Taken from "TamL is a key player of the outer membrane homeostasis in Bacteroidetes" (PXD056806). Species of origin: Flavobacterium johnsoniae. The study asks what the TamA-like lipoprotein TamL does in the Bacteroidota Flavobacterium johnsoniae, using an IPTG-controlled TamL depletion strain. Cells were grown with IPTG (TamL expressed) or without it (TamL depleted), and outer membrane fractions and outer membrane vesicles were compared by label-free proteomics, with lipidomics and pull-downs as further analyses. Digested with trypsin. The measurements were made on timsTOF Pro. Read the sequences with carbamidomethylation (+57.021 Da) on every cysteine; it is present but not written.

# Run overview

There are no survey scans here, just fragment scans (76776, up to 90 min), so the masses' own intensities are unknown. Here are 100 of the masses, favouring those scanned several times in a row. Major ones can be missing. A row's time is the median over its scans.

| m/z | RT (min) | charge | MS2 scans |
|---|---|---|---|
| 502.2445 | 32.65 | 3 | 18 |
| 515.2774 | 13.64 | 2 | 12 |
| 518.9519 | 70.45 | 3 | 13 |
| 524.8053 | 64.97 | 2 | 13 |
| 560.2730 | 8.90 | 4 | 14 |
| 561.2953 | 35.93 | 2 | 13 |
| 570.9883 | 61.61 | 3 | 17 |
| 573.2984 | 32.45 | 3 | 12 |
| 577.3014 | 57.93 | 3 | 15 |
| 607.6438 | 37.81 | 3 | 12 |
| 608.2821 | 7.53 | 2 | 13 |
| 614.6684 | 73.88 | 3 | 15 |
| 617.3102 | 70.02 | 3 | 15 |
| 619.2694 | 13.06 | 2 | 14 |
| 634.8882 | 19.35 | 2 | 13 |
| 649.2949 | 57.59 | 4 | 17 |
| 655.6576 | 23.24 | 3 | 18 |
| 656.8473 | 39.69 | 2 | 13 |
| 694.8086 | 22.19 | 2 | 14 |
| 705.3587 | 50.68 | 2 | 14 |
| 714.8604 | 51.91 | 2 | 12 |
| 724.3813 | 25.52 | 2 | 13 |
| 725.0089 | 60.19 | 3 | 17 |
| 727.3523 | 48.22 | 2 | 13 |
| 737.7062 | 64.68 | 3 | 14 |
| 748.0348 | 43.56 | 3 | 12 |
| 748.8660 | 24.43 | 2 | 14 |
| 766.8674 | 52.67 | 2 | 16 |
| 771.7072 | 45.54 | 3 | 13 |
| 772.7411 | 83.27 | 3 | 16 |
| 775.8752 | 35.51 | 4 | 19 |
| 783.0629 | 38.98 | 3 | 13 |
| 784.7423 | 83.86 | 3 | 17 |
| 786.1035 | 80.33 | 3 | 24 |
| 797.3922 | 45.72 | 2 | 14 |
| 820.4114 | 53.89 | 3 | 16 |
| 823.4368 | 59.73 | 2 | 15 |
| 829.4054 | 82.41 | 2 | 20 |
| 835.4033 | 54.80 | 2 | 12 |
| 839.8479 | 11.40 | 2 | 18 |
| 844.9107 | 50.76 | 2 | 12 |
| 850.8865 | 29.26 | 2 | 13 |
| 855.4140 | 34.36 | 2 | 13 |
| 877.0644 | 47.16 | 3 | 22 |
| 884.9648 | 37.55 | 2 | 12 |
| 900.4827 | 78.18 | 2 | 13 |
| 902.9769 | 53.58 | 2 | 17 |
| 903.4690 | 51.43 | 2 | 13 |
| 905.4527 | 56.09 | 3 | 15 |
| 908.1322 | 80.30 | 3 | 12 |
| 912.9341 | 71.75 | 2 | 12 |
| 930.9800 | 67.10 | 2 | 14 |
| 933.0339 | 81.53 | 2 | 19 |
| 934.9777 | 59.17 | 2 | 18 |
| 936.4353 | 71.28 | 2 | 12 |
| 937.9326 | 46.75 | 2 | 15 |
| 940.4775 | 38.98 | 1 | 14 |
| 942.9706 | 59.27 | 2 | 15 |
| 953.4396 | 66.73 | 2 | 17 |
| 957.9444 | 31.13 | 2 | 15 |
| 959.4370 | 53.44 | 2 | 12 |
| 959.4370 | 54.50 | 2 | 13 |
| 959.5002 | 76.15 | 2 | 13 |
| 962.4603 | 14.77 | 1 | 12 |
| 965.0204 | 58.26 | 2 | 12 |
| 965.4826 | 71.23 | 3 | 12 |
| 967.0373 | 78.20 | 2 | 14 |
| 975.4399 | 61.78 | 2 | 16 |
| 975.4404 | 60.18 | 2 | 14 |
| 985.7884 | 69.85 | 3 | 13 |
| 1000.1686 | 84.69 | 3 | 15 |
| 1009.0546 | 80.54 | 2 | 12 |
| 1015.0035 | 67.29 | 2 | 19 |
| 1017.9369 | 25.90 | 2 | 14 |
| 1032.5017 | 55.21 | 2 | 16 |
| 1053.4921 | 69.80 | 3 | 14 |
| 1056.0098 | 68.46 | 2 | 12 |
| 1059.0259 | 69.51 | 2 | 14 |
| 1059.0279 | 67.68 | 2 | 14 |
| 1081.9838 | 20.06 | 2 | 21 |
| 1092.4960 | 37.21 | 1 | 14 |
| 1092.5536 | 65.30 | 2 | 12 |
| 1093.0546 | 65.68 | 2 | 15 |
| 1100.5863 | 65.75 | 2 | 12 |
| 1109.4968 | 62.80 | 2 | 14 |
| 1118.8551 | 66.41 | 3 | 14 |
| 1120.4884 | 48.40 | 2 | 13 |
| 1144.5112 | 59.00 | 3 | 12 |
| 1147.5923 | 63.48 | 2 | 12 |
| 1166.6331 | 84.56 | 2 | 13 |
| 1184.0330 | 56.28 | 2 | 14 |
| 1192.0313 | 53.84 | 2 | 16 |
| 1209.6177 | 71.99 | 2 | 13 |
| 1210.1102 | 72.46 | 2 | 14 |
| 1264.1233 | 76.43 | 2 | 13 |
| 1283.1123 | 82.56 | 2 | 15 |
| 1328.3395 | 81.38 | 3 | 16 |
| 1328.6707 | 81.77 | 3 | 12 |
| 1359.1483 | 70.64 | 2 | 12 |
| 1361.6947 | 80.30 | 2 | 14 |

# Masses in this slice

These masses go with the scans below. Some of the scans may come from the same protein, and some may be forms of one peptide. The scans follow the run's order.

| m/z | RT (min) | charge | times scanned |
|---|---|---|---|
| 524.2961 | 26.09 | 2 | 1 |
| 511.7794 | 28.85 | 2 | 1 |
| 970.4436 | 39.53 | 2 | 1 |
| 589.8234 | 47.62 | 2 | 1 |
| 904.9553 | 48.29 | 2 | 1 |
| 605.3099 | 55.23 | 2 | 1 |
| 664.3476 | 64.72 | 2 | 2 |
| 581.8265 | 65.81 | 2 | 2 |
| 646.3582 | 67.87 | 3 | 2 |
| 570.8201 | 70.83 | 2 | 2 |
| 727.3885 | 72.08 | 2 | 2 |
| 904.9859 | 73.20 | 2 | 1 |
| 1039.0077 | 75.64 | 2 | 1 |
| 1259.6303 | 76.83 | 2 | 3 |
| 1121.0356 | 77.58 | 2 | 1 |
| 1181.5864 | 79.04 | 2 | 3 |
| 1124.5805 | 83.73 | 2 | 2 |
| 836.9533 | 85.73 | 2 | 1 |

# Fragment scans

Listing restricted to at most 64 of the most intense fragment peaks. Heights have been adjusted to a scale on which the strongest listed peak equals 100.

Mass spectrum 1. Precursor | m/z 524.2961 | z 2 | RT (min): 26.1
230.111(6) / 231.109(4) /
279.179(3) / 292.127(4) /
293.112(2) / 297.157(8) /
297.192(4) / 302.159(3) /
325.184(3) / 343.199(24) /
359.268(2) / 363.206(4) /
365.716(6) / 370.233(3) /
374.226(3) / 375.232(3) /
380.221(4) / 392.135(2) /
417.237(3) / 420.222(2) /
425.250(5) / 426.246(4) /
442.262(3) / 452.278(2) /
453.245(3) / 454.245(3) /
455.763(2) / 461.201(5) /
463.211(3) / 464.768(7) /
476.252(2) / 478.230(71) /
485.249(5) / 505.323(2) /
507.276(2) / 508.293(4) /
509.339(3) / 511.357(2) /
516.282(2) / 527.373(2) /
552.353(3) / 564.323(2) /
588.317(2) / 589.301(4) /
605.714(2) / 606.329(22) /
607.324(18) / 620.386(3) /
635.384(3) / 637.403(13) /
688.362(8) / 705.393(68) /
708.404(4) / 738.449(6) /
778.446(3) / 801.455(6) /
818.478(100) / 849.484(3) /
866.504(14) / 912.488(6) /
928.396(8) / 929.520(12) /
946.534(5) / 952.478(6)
Ion assignments:
478.230 y4
606.329 y5
705.393 y6
818.478 y7
946.534 y8
230.111 b2
343.199 b3
442.262 b4
738.449 b7
866.504 b8
292.127 y2-H2O
293.112 y2-NH3
461.201 y4-NH3
589.301 y5-NH3
688.362 y6-NH3
801.455 y7-NH3
929.520 y8-NH3
325.184 b3-H2O
552.353 b5-H2O
849.484 b8-NH3
425.250 b8-NH3++
297.157 internal PAQ
297.192 internal KPA
Potential peptides:
- TQIVKPAQY 0.99
Source protein: Porin (Fjoh_1926, A5FIK3)

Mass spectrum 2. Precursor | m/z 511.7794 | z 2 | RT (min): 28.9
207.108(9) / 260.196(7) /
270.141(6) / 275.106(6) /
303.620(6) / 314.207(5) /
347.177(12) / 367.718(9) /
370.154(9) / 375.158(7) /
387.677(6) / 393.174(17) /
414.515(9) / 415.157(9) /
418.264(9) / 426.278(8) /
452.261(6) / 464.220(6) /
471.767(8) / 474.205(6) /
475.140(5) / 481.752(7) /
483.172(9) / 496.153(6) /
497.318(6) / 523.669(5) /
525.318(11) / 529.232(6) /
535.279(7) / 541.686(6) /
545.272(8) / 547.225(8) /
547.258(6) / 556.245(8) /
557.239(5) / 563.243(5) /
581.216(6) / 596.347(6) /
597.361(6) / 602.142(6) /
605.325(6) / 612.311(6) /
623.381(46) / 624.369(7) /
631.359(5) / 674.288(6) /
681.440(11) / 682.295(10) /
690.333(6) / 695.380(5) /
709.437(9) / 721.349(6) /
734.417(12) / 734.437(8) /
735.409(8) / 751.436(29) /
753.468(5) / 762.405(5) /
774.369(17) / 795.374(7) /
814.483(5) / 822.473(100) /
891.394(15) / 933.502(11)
Ion assignments:
260.196 y2
623.381 y5
751.436 y6
822.473 y7
563.243 b5
734.417 y6-NH3
933.502 y8-H2O
314.207 internal TVL
Potential peptides:
- AEAQYTVLK 0.99
Source protein: Porin (Fjoh_1926, A5FIK3)

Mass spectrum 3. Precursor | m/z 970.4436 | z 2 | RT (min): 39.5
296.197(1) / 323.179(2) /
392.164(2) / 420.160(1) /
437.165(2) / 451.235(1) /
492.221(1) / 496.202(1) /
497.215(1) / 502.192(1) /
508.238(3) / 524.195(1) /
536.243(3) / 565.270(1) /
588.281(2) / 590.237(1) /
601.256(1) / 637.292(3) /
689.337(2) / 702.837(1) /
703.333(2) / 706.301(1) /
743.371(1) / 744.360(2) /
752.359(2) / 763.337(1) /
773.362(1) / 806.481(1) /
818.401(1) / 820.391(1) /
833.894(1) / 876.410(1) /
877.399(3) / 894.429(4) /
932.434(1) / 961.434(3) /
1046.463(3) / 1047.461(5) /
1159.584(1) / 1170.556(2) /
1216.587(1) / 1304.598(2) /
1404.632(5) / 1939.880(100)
Ion assignments:
451.235 y3
588.281 y4
689.337 y5
932.434 y7
1046.463 y8
1216.587 y10
1404.632 y12
702.837 y12++
752.359 y13++
833.894 y14++
877.399 y15++
437.165 b4
536.243 b5
637.292 b6
894.429 b9
743.371 y13-H2O++
706.301 b7-H2O
763.337 b8-H2O
876.410 b9-H2O
508.238 a5
961.434 parent-H2O++
1939.880 parent
703.333 y12++ 13C
Potential peptides:
- GESYVTSGINDQTHFER 0.99
Source protein: Porin (Fjoh_1926, A5FIK3)

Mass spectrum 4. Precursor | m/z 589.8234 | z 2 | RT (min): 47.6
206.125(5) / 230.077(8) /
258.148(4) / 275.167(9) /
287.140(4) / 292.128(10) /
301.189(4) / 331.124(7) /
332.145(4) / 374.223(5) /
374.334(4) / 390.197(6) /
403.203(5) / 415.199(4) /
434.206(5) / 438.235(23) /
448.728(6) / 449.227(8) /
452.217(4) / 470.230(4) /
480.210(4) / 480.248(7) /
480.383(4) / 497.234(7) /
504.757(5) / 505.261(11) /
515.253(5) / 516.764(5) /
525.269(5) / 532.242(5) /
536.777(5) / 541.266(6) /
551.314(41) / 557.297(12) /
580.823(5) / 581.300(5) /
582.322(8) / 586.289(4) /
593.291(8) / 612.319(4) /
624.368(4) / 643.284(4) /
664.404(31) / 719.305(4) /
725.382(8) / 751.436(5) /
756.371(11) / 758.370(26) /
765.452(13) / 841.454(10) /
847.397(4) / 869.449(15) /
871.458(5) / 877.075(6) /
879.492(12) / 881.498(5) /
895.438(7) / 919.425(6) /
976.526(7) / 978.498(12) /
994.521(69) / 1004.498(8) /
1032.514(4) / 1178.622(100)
Ion assignments:
275.167 y2
438.235 y3
551.314 y4
664.404 y5
765.452 y6
879.492 y7
994.521 y8
515.253 b5
258.148 y2-NH3
374.223 y6-H2O++
497.234 b5-H2O
580.823 parent-H2O++
331.124 internal DNT
Potential peptides:
- ALDNTLLYQK 0.99
Source protein: Porin (Fjoh_1926, A5FIK3)

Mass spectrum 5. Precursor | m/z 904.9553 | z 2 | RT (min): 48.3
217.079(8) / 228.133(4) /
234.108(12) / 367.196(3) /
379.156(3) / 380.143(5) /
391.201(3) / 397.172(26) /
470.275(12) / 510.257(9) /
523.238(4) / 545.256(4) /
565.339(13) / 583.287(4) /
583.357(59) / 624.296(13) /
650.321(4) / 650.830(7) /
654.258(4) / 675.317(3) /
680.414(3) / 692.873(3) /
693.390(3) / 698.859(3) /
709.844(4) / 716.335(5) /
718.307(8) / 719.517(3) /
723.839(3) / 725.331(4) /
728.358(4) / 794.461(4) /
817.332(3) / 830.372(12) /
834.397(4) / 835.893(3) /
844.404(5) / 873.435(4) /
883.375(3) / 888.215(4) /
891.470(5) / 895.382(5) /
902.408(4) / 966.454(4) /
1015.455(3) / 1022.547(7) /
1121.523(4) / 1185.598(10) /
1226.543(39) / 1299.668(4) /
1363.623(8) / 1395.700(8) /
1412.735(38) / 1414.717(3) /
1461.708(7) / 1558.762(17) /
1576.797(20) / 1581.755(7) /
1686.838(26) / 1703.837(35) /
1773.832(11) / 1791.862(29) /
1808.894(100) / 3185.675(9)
Ion assignments:
234.108 y2
397.172 y3
510.257 y4
624.296 y5
1015.455 y8
1226.543 y10
1581.755 y13
228.133 b2
470.275 b4
583.357 b5
680.414 b6
794.461 b7
1022.547 b9
1185.598 b10
1299.668 b11
650.321 b11++
1412.735 b12
1703.837 b14
217.079 y2-NH3
379.156 y3-H2O
380.143 y3-NH3
565.339 b5-H2O
891.470 b8-NH3
1395.700 b12-NH3
1558.762 b13-NH3
1686.838 b14-NH3
1808.894 parent
Potential peptides:
- NINKLPNNNYNLYQS 0.99
Source protein: Porin (Fjoh_1926, A5FIK3)

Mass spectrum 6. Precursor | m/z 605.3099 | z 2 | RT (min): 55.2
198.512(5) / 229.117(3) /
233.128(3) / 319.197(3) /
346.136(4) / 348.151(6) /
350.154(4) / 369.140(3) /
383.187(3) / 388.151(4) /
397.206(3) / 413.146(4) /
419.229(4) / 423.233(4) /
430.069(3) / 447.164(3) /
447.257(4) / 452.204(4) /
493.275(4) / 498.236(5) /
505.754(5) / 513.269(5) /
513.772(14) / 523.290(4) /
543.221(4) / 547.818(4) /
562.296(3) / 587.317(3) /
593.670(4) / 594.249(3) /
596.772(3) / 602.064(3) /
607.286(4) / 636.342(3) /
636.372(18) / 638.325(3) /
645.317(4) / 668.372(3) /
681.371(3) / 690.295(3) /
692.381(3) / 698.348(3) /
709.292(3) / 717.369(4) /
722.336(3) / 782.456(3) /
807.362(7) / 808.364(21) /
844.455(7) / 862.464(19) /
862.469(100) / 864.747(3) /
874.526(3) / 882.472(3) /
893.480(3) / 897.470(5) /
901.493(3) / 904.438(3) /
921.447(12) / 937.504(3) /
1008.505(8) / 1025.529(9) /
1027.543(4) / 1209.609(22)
Ion assignments:
319.197 y3
523.290 y5
636.372 y6
862.469 y8
1025.529 y9
513.269 y9++
348.151 b3
844.455 y8-H2O
1008.505 y9-NH3
1209.609 parent
397.206 internal PEIG
419.229 internal IGFT
Potential peptides:
- SPYPEIGFTAK 0.98
Source protein: Porin (Fjoh_1926, A5FIK3)

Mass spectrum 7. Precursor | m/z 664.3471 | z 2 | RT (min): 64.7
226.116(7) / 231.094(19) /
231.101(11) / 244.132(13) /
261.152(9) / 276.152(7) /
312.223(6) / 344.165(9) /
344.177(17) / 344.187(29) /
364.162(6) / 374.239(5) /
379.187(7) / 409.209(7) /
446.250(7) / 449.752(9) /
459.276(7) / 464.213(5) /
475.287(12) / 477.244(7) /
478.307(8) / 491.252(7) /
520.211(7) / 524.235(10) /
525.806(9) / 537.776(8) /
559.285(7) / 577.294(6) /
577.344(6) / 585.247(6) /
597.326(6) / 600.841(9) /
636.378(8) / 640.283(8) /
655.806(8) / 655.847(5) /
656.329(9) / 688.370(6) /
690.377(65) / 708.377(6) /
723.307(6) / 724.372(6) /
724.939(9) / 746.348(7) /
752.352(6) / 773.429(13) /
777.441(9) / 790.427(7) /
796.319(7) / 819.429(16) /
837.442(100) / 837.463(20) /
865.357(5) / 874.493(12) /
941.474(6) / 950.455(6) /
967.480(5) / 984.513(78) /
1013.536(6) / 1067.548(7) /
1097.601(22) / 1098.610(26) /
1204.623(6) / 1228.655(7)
Ion assignments:
261.152 y2
374.239 y3
475.287 y4
690.377 y6
837.442 y7
984.513 y8
1097.601 y9
231.094 b2
344.187 b3
491.252 b4
752.352 b6
1067.548 b9
244.132 y2-NH3
819.429 y7-H2O
967.480 y8-NH3
655.847 parent-NH3++
464.213 internal FNTT
1098.610 y9 13C
Potential peptides:
- TELFFNTTINK 0.99
Source protein: Porin (Fjoh_1926, A5FIK3)

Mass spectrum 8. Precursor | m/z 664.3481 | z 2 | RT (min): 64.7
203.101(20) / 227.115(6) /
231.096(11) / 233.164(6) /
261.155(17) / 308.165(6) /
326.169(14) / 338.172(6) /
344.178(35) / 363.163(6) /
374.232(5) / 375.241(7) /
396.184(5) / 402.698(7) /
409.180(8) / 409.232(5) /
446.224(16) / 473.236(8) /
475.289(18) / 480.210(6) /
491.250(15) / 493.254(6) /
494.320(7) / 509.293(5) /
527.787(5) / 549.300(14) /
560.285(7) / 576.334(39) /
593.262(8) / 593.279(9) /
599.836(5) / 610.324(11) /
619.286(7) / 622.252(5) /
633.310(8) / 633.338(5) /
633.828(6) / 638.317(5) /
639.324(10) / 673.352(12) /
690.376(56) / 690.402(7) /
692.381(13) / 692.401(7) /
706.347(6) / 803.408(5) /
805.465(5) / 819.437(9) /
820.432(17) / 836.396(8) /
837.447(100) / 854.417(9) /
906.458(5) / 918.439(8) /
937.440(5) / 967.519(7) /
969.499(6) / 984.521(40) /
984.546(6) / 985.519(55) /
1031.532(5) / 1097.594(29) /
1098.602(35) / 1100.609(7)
Same precursor as scan 7 and at about the same time. Recurring here: scan 7's b3, b4, y2, y4, y6, y7, y8 and y9.
Ion assignments:
261.155 y2
475.289 y4
576.334 y5
690.376 y6
837.447 y7
984.521 y8
1097.594 y9
549.300 y9++
231.096 b2
344.178 b3
491.250 b4
638.317 b5
673.352 y6-NH3
819.437 y7-H2O
326.169 b3-H2O
473.236 b4-H2O
937.440 b8-NH3
203.101 a2
610.324 a5
363.163 internal FNT
1098.602 y9 13C
Potential peptides:
- TELFFNTTINK 0.99
Source protein: Porin (Fjoh_1926, A5FIK3)

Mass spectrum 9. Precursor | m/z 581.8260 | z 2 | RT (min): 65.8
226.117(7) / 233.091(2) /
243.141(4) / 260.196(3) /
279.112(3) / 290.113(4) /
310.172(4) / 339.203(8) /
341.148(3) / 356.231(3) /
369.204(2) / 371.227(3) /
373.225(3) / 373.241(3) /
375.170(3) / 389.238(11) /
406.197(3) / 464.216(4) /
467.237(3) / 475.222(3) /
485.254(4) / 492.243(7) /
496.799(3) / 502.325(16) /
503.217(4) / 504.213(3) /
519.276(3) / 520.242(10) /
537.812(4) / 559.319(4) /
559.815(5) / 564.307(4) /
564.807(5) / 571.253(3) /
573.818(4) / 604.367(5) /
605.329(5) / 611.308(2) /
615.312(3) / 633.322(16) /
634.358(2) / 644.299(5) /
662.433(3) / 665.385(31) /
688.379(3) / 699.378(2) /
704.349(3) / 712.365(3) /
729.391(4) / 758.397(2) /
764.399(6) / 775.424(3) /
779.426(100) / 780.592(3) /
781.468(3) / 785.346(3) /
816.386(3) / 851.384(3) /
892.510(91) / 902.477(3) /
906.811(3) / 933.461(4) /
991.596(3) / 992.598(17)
Ion assignments:
260.196 y2
389.238 y3
502.325 y4
665.385 y5
779.426 y6
892.510 y7
371.227 y3-H2O
644.299 b6-NH3
243.141 a3
406.197 internal YLE
519.276 internal YLEI
520.242 internal NYLE
Potential peptides:
- GNVINYLEIK 0.99
Source protein: Porin (Fjoh_1926, A5FIK3)

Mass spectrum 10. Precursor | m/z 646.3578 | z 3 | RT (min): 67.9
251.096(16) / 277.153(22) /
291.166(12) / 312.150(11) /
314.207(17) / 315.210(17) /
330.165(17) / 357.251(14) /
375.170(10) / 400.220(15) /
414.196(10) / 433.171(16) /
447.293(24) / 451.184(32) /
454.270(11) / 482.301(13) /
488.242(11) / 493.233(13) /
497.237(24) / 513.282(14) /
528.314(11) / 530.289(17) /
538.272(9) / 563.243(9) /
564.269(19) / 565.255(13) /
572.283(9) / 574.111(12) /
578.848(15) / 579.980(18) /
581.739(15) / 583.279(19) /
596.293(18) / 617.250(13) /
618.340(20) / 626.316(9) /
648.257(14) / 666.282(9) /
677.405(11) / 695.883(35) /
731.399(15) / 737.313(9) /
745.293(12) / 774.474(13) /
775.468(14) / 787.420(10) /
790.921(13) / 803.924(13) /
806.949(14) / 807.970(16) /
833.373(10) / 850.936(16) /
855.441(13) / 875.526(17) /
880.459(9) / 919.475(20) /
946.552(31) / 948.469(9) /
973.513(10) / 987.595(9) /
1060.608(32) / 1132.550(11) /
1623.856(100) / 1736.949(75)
Ion assignments:
447.293 y4
774.474 y7
875.526 y8
946.552 y9
1060.608 y10
1623.856 y15
1736.949 y16
314.207 b3
803.924 y15-NH3++
530.289 b5-H2O
973.513 b9-H2O
330.165 internal TDI
400.220 internal INAT
451.184 internal YATD
Potential peptides:
- SLIYATDINATVLDTAKK 0.90
Source protein: MCP methyltransferase, CheR-type (SAMN05444388_104232, A0A1M5MN66)

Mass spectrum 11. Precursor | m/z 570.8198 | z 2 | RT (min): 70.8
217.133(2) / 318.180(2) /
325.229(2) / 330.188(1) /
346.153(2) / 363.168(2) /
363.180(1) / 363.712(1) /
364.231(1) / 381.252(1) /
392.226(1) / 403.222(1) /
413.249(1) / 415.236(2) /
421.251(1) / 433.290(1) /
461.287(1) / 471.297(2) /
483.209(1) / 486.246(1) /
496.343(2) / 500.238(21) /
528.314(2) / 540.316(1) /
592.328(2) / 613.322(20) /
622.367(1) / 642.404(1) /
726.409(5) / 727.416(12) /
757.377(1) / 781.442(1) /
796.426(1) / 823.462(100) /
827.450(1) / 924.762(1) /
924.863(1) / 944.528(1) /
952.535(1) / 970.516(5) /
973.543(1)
Ion assignments:
970.516 y8
318.180 b3
823.462 b7
528.314 b5-NH3
403.222 b7-H2O++
Potential peptides:
- VAFVKFMNGK 0.60
Source protein: Restriction endonuclease (SAMN05444388_110173, A0A1M5SWX6), if the peptide is right

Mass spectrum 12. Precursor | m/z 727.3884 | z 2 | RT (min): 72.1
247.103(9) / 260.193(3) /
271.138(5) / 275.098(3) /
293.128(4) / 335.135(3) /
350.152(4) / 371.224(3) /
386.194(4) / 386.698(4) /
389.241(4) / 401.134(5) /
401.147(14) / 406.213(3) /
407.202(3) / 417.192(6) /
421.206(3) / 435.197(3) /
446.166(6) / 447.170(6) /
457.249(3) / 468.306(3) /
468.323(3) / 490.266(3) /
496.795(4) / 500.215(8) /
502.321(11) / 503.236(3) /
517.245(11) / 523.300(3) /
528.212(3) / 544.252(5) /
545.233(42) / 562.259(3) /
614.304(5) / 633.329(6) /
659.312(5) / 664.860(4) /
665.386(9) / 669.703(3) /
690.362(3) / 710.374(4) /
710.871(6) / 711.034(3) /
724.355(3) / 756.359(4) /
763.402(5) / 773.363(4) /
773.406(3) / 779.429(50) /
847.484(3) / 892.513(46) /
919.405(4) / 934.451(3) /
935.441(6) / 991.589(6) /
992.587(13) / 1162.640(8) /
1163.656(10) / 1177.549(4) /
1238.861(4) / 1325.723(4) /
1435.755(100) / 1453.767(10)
Against scan 9, this peptide measures about 291.12 Da heavier. The peaks in common include scan 9's y2, y3, y4, y5, y6 and y7.
Ion assignments:
260.193 y2
389.241 y3
502.321 y4
665.386 y5
779.429 y6
892.513 y7
991.589 y8
1162.640 y10
1325.723 y11
562.259 b5
371.224 y3-H2O
275.098 b2-NH3
446.166 b4-NH3
544.252 b5-H2O
545.233 b5-NH3
934.451 b8-H2O
935.441 b8-NH3
1177.549 b10-NH3
1453.767 parent
271.138 internal GNV
335.135 internal YGN
490.266 internal VINY
Potential peptides:
- QYGNVINYLEIK 0.99
Source protein: Porin (Fjoh_1926, A5FIK3)

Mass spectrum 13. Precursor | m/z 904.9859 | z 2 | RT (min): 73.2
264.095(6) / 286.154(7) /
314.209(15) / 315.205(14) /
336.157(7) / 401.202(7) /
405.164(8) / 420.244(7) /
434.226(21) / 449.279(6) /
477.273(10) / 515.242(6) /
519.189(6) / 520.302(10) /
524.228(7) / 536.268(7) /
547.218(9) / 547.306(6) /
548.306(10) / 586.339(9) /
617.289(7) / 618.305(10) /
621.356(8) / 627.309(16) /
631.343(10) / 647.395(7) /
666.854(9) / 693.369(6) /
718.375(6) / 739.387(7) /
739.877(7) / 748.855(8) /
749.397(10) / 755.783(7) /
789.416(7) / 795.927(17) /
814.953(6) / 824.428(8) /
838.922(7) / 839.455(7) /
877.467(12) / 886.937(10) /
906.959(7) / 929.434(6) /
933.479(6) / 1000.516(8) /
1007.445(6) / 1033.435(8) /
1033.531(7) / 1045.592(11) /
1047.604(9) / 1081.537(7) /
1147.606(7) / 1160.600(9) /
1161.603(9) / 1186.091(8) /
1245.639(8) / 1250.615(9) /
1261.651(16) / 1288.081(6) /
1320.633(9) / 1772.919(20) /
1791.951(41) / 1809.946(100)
Ion assignments:
434.226 y4
547.306 y5
1045.592 y10
1160.600 y11
1261.651 y12
631.343 y12++
666.854 y13++
314.209 b3
477.273 b4
548.306 b5
877.467 b8
739.387 y14-H2O++
739.877 y14-NH3++
795.927 y15-H2O++
1245.639 b12-NH3
449.279 a4
336.157 internal YAT
401.202 internal ATDI
1161.603 y11 13C
Potential peptides:
- SLIYATDINATVLDTAK 0.99
Source protein: MCP methyltransferase, CheR-type (SAMN05444388_104232, A0A1M5MN66)

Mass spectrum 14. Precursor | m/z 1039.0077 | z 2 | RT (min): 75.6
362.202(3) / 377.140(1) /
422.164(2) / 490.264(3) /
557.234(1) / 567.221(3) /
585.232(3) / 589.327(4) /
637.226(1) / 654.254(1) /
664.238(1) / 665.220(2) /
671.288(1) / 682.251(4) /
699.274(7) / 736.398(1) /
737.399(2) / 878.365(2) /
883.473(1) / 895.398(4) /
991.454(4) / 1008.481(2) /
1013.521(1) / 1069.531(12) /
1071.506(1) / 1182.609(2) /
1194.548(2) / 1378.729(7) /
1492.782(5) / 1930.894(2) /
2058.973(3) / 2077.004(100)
Ion assignments:
362.202 y3
490.264 y4
589.327 y5
736.398 y6
883.473 y7
1069.531 y9
1182.609 y10
1378.729 y12
1492.782 y13
422.164 b4
585.232 b5
699.274 b6
895.398 b8
1008.481 b9
1194.548 b11
1930.894 b17
567.221 b5-H2O
682.251 b6-NH3
878.365 b8-NH3
991.454 b9-NH3
557.234 a5
2077.004 parent
Potential peptides:
- YGNSYNPVIGEFFVQNTK 0.99
Source protein: Porin (Fjoh_1926, A5FIK3)

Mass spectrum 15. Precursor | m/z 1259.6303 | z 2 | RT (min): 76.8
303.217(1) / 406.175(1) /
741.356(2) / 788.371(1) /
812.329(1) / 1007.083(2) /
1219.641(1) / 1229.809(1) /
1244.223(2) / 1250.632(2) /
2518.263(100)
Ion assignments:
303.217 y2
406.175 b3-H2O
812.329 b6-NH3
1250.632 parent-H2O++
2518.263 parent
Potential peptides:
- FFEYNQATVLSAVDGFTEPVKR 0.60
Source protein: Porin (Fjoh_1926, A5FIK3), if the peptide is right

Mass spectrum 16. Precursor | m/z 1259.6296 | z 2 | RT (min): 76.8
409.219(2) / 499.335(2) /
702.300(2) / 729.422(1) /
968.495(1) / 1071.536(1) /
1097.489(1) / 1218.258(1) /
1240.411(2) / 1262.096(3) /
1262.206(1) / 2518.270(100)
Ion assignments:
499.335 y4
729.422 y6
2518.270 parent
Potential peptides:
- FFEYNQATVLSAVDGFTEPVKR 0.60
Source protein: Porin (Fjoh_1926, A5FIK3), if the peptide is right

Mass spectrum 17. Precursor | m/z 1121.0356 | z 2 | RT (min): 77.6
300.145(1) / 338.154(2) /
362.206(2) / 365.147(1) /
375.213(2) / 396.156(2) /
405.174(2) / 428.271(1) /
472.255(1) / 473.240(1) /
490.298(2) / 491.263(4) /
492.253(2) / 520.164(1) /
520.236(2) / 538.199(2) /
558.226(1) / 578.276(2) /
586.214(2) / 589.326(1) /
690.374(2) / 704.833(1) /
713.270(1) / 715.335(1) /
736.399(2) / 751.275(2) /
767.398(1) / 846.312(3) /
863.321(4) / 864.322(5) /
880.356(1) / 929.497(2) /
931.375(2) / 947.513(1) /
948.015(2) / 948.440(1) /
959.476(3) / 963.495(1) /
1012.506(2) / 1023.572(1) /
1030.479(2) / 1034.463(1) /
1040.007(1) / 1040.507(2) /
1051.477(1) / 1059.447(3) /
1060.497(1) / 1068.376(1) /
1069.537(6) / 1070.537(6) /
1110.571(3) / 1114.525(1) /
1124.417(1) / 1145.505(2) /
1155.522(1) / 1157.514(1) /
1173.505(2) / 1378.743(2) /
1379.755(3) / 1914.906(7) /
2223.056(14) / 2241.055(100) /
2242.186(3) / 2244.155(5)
Compared with scan 14, this peptide measures about 164.06 Da heavier. The peaks in common include scan 14's y3, y5, y6, y9 and y12. Shifted by that mass: scan 14's b4 to 586.214 (b5 here), b6 to 863.321 (b7 here), b8 to 1059.447 (b9 here).
Ion assignments:
362.206 y3
589.326 y5
736.399 y6
1012.506 y8
1069.537 y9
1378.743 y12
1914.906 y17
586.214 b5
863.321 b7
1059.447 b9
472.255 y4-H2O
473.240 y4-NH3
1030.479 y18-H2O++
1155.522 b10-NH3
2241.055 parent
1070.537 y9 13C
1379.755 y12 13C
Potential peptides:
- YYGN(deam)SYNPVIGEFFVQNTK 0.85
Source protein: Porin (Fjoh_1926, A5FIK3)

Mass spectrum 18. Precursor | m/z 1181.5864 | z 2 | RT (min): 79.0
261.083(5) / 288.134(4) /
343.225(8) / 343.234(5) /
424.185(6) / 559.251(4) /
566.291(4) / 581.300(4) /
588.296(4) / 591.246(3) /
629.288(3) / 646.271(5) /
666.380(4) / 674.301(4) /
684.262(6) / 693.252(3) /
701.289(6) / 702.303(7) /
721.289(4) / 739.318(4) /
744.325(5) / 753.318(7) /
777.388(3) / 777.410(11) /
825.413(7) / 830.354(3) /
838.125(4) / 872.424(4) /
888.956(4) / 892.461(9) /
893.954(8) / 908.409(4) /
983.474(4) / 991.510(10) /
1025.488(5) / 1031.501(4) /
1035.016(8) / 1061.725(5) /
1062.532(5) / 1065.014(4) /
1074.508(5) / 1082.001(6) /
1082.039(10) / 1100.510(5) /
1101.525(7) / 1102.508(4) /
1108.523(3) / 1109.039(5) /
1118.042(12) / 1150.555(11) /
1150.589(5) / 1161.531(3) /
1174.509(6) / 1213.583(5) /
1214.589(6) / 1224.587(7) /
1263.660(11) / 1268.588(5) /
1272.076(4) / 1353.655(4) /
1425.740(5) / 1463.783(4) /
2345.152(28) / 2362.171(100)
Ion assignments:
343.234 y3
777.410 y7
991.510 y9
1062.532 y10
424.185 b3
701.289 b5
1100.510 b9
1213.583 b10
566.291 y11-H2O++
684.262 b5-NH3
1353.655 b12-H2O
1214.589 b10 13C
Potential peptides:
- FFEYNQATVLSAVDGFTEPVK 0.90
Source protein: Porin (Fjoh_1926, A5FIK3)

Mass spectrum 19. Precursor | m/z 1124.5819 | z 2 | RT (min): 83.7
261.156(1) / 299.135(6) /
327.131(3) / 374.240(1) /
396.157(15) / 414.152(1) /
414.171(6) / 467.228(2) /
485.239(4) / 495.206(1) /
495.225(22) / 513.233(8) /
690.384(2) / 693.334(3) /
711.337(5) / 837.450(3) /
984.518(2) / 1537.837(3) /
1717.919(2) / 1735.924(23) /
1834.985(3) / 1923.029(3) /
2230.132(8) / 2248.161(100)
Relative to scan 8, the neutral mass is about 920.47 Da heavier. The peaks in common include scan 8's y2, y6, y7 and y8.
Ion assignments:
261.156 y2
374.240 y3
690.384 y6
837.450 y7
984.518 y8
1537.837 y13
1735.924 y15
1834.985 y16
327.131 b2
414.171 b3
513.233 b4
711.337 b6
1717.919 y15-H2O
396.157 b3-H2O
495.225 b4-H2O
693.334 b6-H2O
299.135 a2
485.239 a4
2248.161 parent
Potential peptides:
- YYSVPTPLTELFFNTTINK 0.99
Source protein: Porin (Fjoh_1926, A5FIK3)

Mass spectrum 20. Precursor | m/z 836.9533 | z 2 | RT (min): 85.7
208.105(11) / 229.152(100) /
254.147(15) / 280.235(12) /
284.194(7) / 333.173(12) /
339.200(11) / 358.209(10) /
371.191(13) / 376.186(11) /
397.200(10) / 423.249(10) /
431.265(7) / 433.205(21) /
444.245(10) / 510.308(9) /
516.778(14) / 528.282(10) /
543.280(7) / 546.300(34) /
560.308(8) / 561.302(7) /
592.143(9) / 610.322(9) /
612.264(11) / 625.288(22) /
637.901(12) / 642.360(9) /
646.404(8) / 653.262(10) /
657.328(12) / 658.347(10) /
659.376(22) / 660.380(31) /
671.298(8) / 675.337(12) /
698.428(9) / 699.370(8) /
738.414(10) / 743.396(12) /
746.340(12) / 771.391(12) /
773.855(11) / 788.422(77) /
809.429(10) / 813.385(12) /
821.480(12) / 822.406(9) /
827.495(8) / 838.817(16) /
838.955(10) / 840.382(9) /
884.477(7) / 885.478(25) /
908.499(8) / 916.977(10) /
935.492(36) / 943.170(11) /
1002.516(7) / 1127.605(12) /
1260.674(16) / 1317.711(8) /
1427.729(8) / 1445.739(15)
Ion assignments:
229.152 y2
738.414 y7
885.478 y8
1127.605 y10
376.186 b3
433.205 b4
546.300 b5
659.376 b6
788.422 b7
935.492 b8
339.200 y3-H2O
528.282 b5-H2O
1427.729 b13-NH3
431.265 internal LFGL
Potential peptides:
- DLFGLLEFPNIGQPL 0.99
Source protein: Porin (Fjoh_1926, A5FIK3)

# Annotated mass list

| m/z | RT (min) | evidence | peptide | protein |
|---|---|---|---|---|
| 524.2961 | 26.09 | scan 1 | TQIVKPAQY | Porin (A5FIK3) |
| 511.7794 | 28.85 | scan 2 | AEAQYTVLK | Porin (A5FIK3) |
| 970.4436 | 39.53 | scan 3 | GESYVTSGINDQTHFER | Porin (A5FIK3) |
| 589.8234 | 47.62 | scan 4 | ALDNTLLYQK | Porin (A5FIK3) |
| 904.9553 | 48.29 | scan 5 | NINKLPNNNYNLYQS | Porin (A5FIK3) |
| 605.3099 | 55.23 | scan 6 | SPYPEIGFTAK | Porin (A5FIK3) |
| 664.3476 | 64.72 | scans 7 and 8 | TELFFNTTINK | Porin (A5FIK3) |
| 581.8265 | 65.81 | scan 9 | GNVINYLEIK | Porin (A5FIK3) |
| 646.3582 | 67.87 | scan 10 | SLIYATDINATVLDTAKK | MCP methyltransferase, CheR-type (A0A1M5MN66) |
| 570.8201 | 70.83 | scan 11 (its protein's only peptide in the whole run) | VAFVKFMNGK (uncertain) | Restriction endonuclease (A0A1M5SWX6), if the peptide is right (rests on one peptide) |
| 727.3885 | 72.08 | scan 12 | QYGNVINYLEIK | Porin (A5FIK3) |
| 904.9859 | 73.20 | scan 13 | SLIYATDINATVLDTAK | MCP methyltransferase, CheR-type (A0A1M5MN66) |
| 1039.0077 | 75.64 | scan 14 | YGNSYNPVIGEFFVQNTK | Porin (A5FIK3) |
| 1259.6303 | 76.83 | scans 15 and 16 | FFEYNQATVLSAVDGFTEPVKR (uncertain) | Porin (A5FIK3), if the peptide is right |
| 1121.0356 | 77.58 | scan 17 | YYGN(deam)SYNPVIGEFFVQNTK | Porin (A5FIK3) |
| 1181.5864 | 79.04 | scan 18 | FFEYNQATVLSAVDGFTEPVK | Porin (A5FIK3) |
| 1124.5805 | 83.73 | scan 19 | YYSVPTPLTELFFNTTINK | Porin (A5FIK3) |
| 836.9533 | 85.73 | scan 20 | DLFGLLEFPNIGQPL | Porin (A5FIK3) |

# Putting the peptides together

- Scans 1, 2, 3, 4, 5, 6, 7, 8, 9, 12, 14, 17, 18, 19 and 20: 14 peptides of Porin (Fjoh_1926, A5FIK3). These scans cover residues 84-98, 109-119, 131-149, 286-306, 309-325, 427-441, 471-479, 497-515, 526-535 and 579-597 of its 657 residues. Scans 15 and 16 may belong here too.
- Scans 10 and 13: 2 peptides of MCP methyltransferase, CheR-type (SAMN05444388_104232, A0A1M5MN66). These scans cover residues 127-144 of its 269 residues.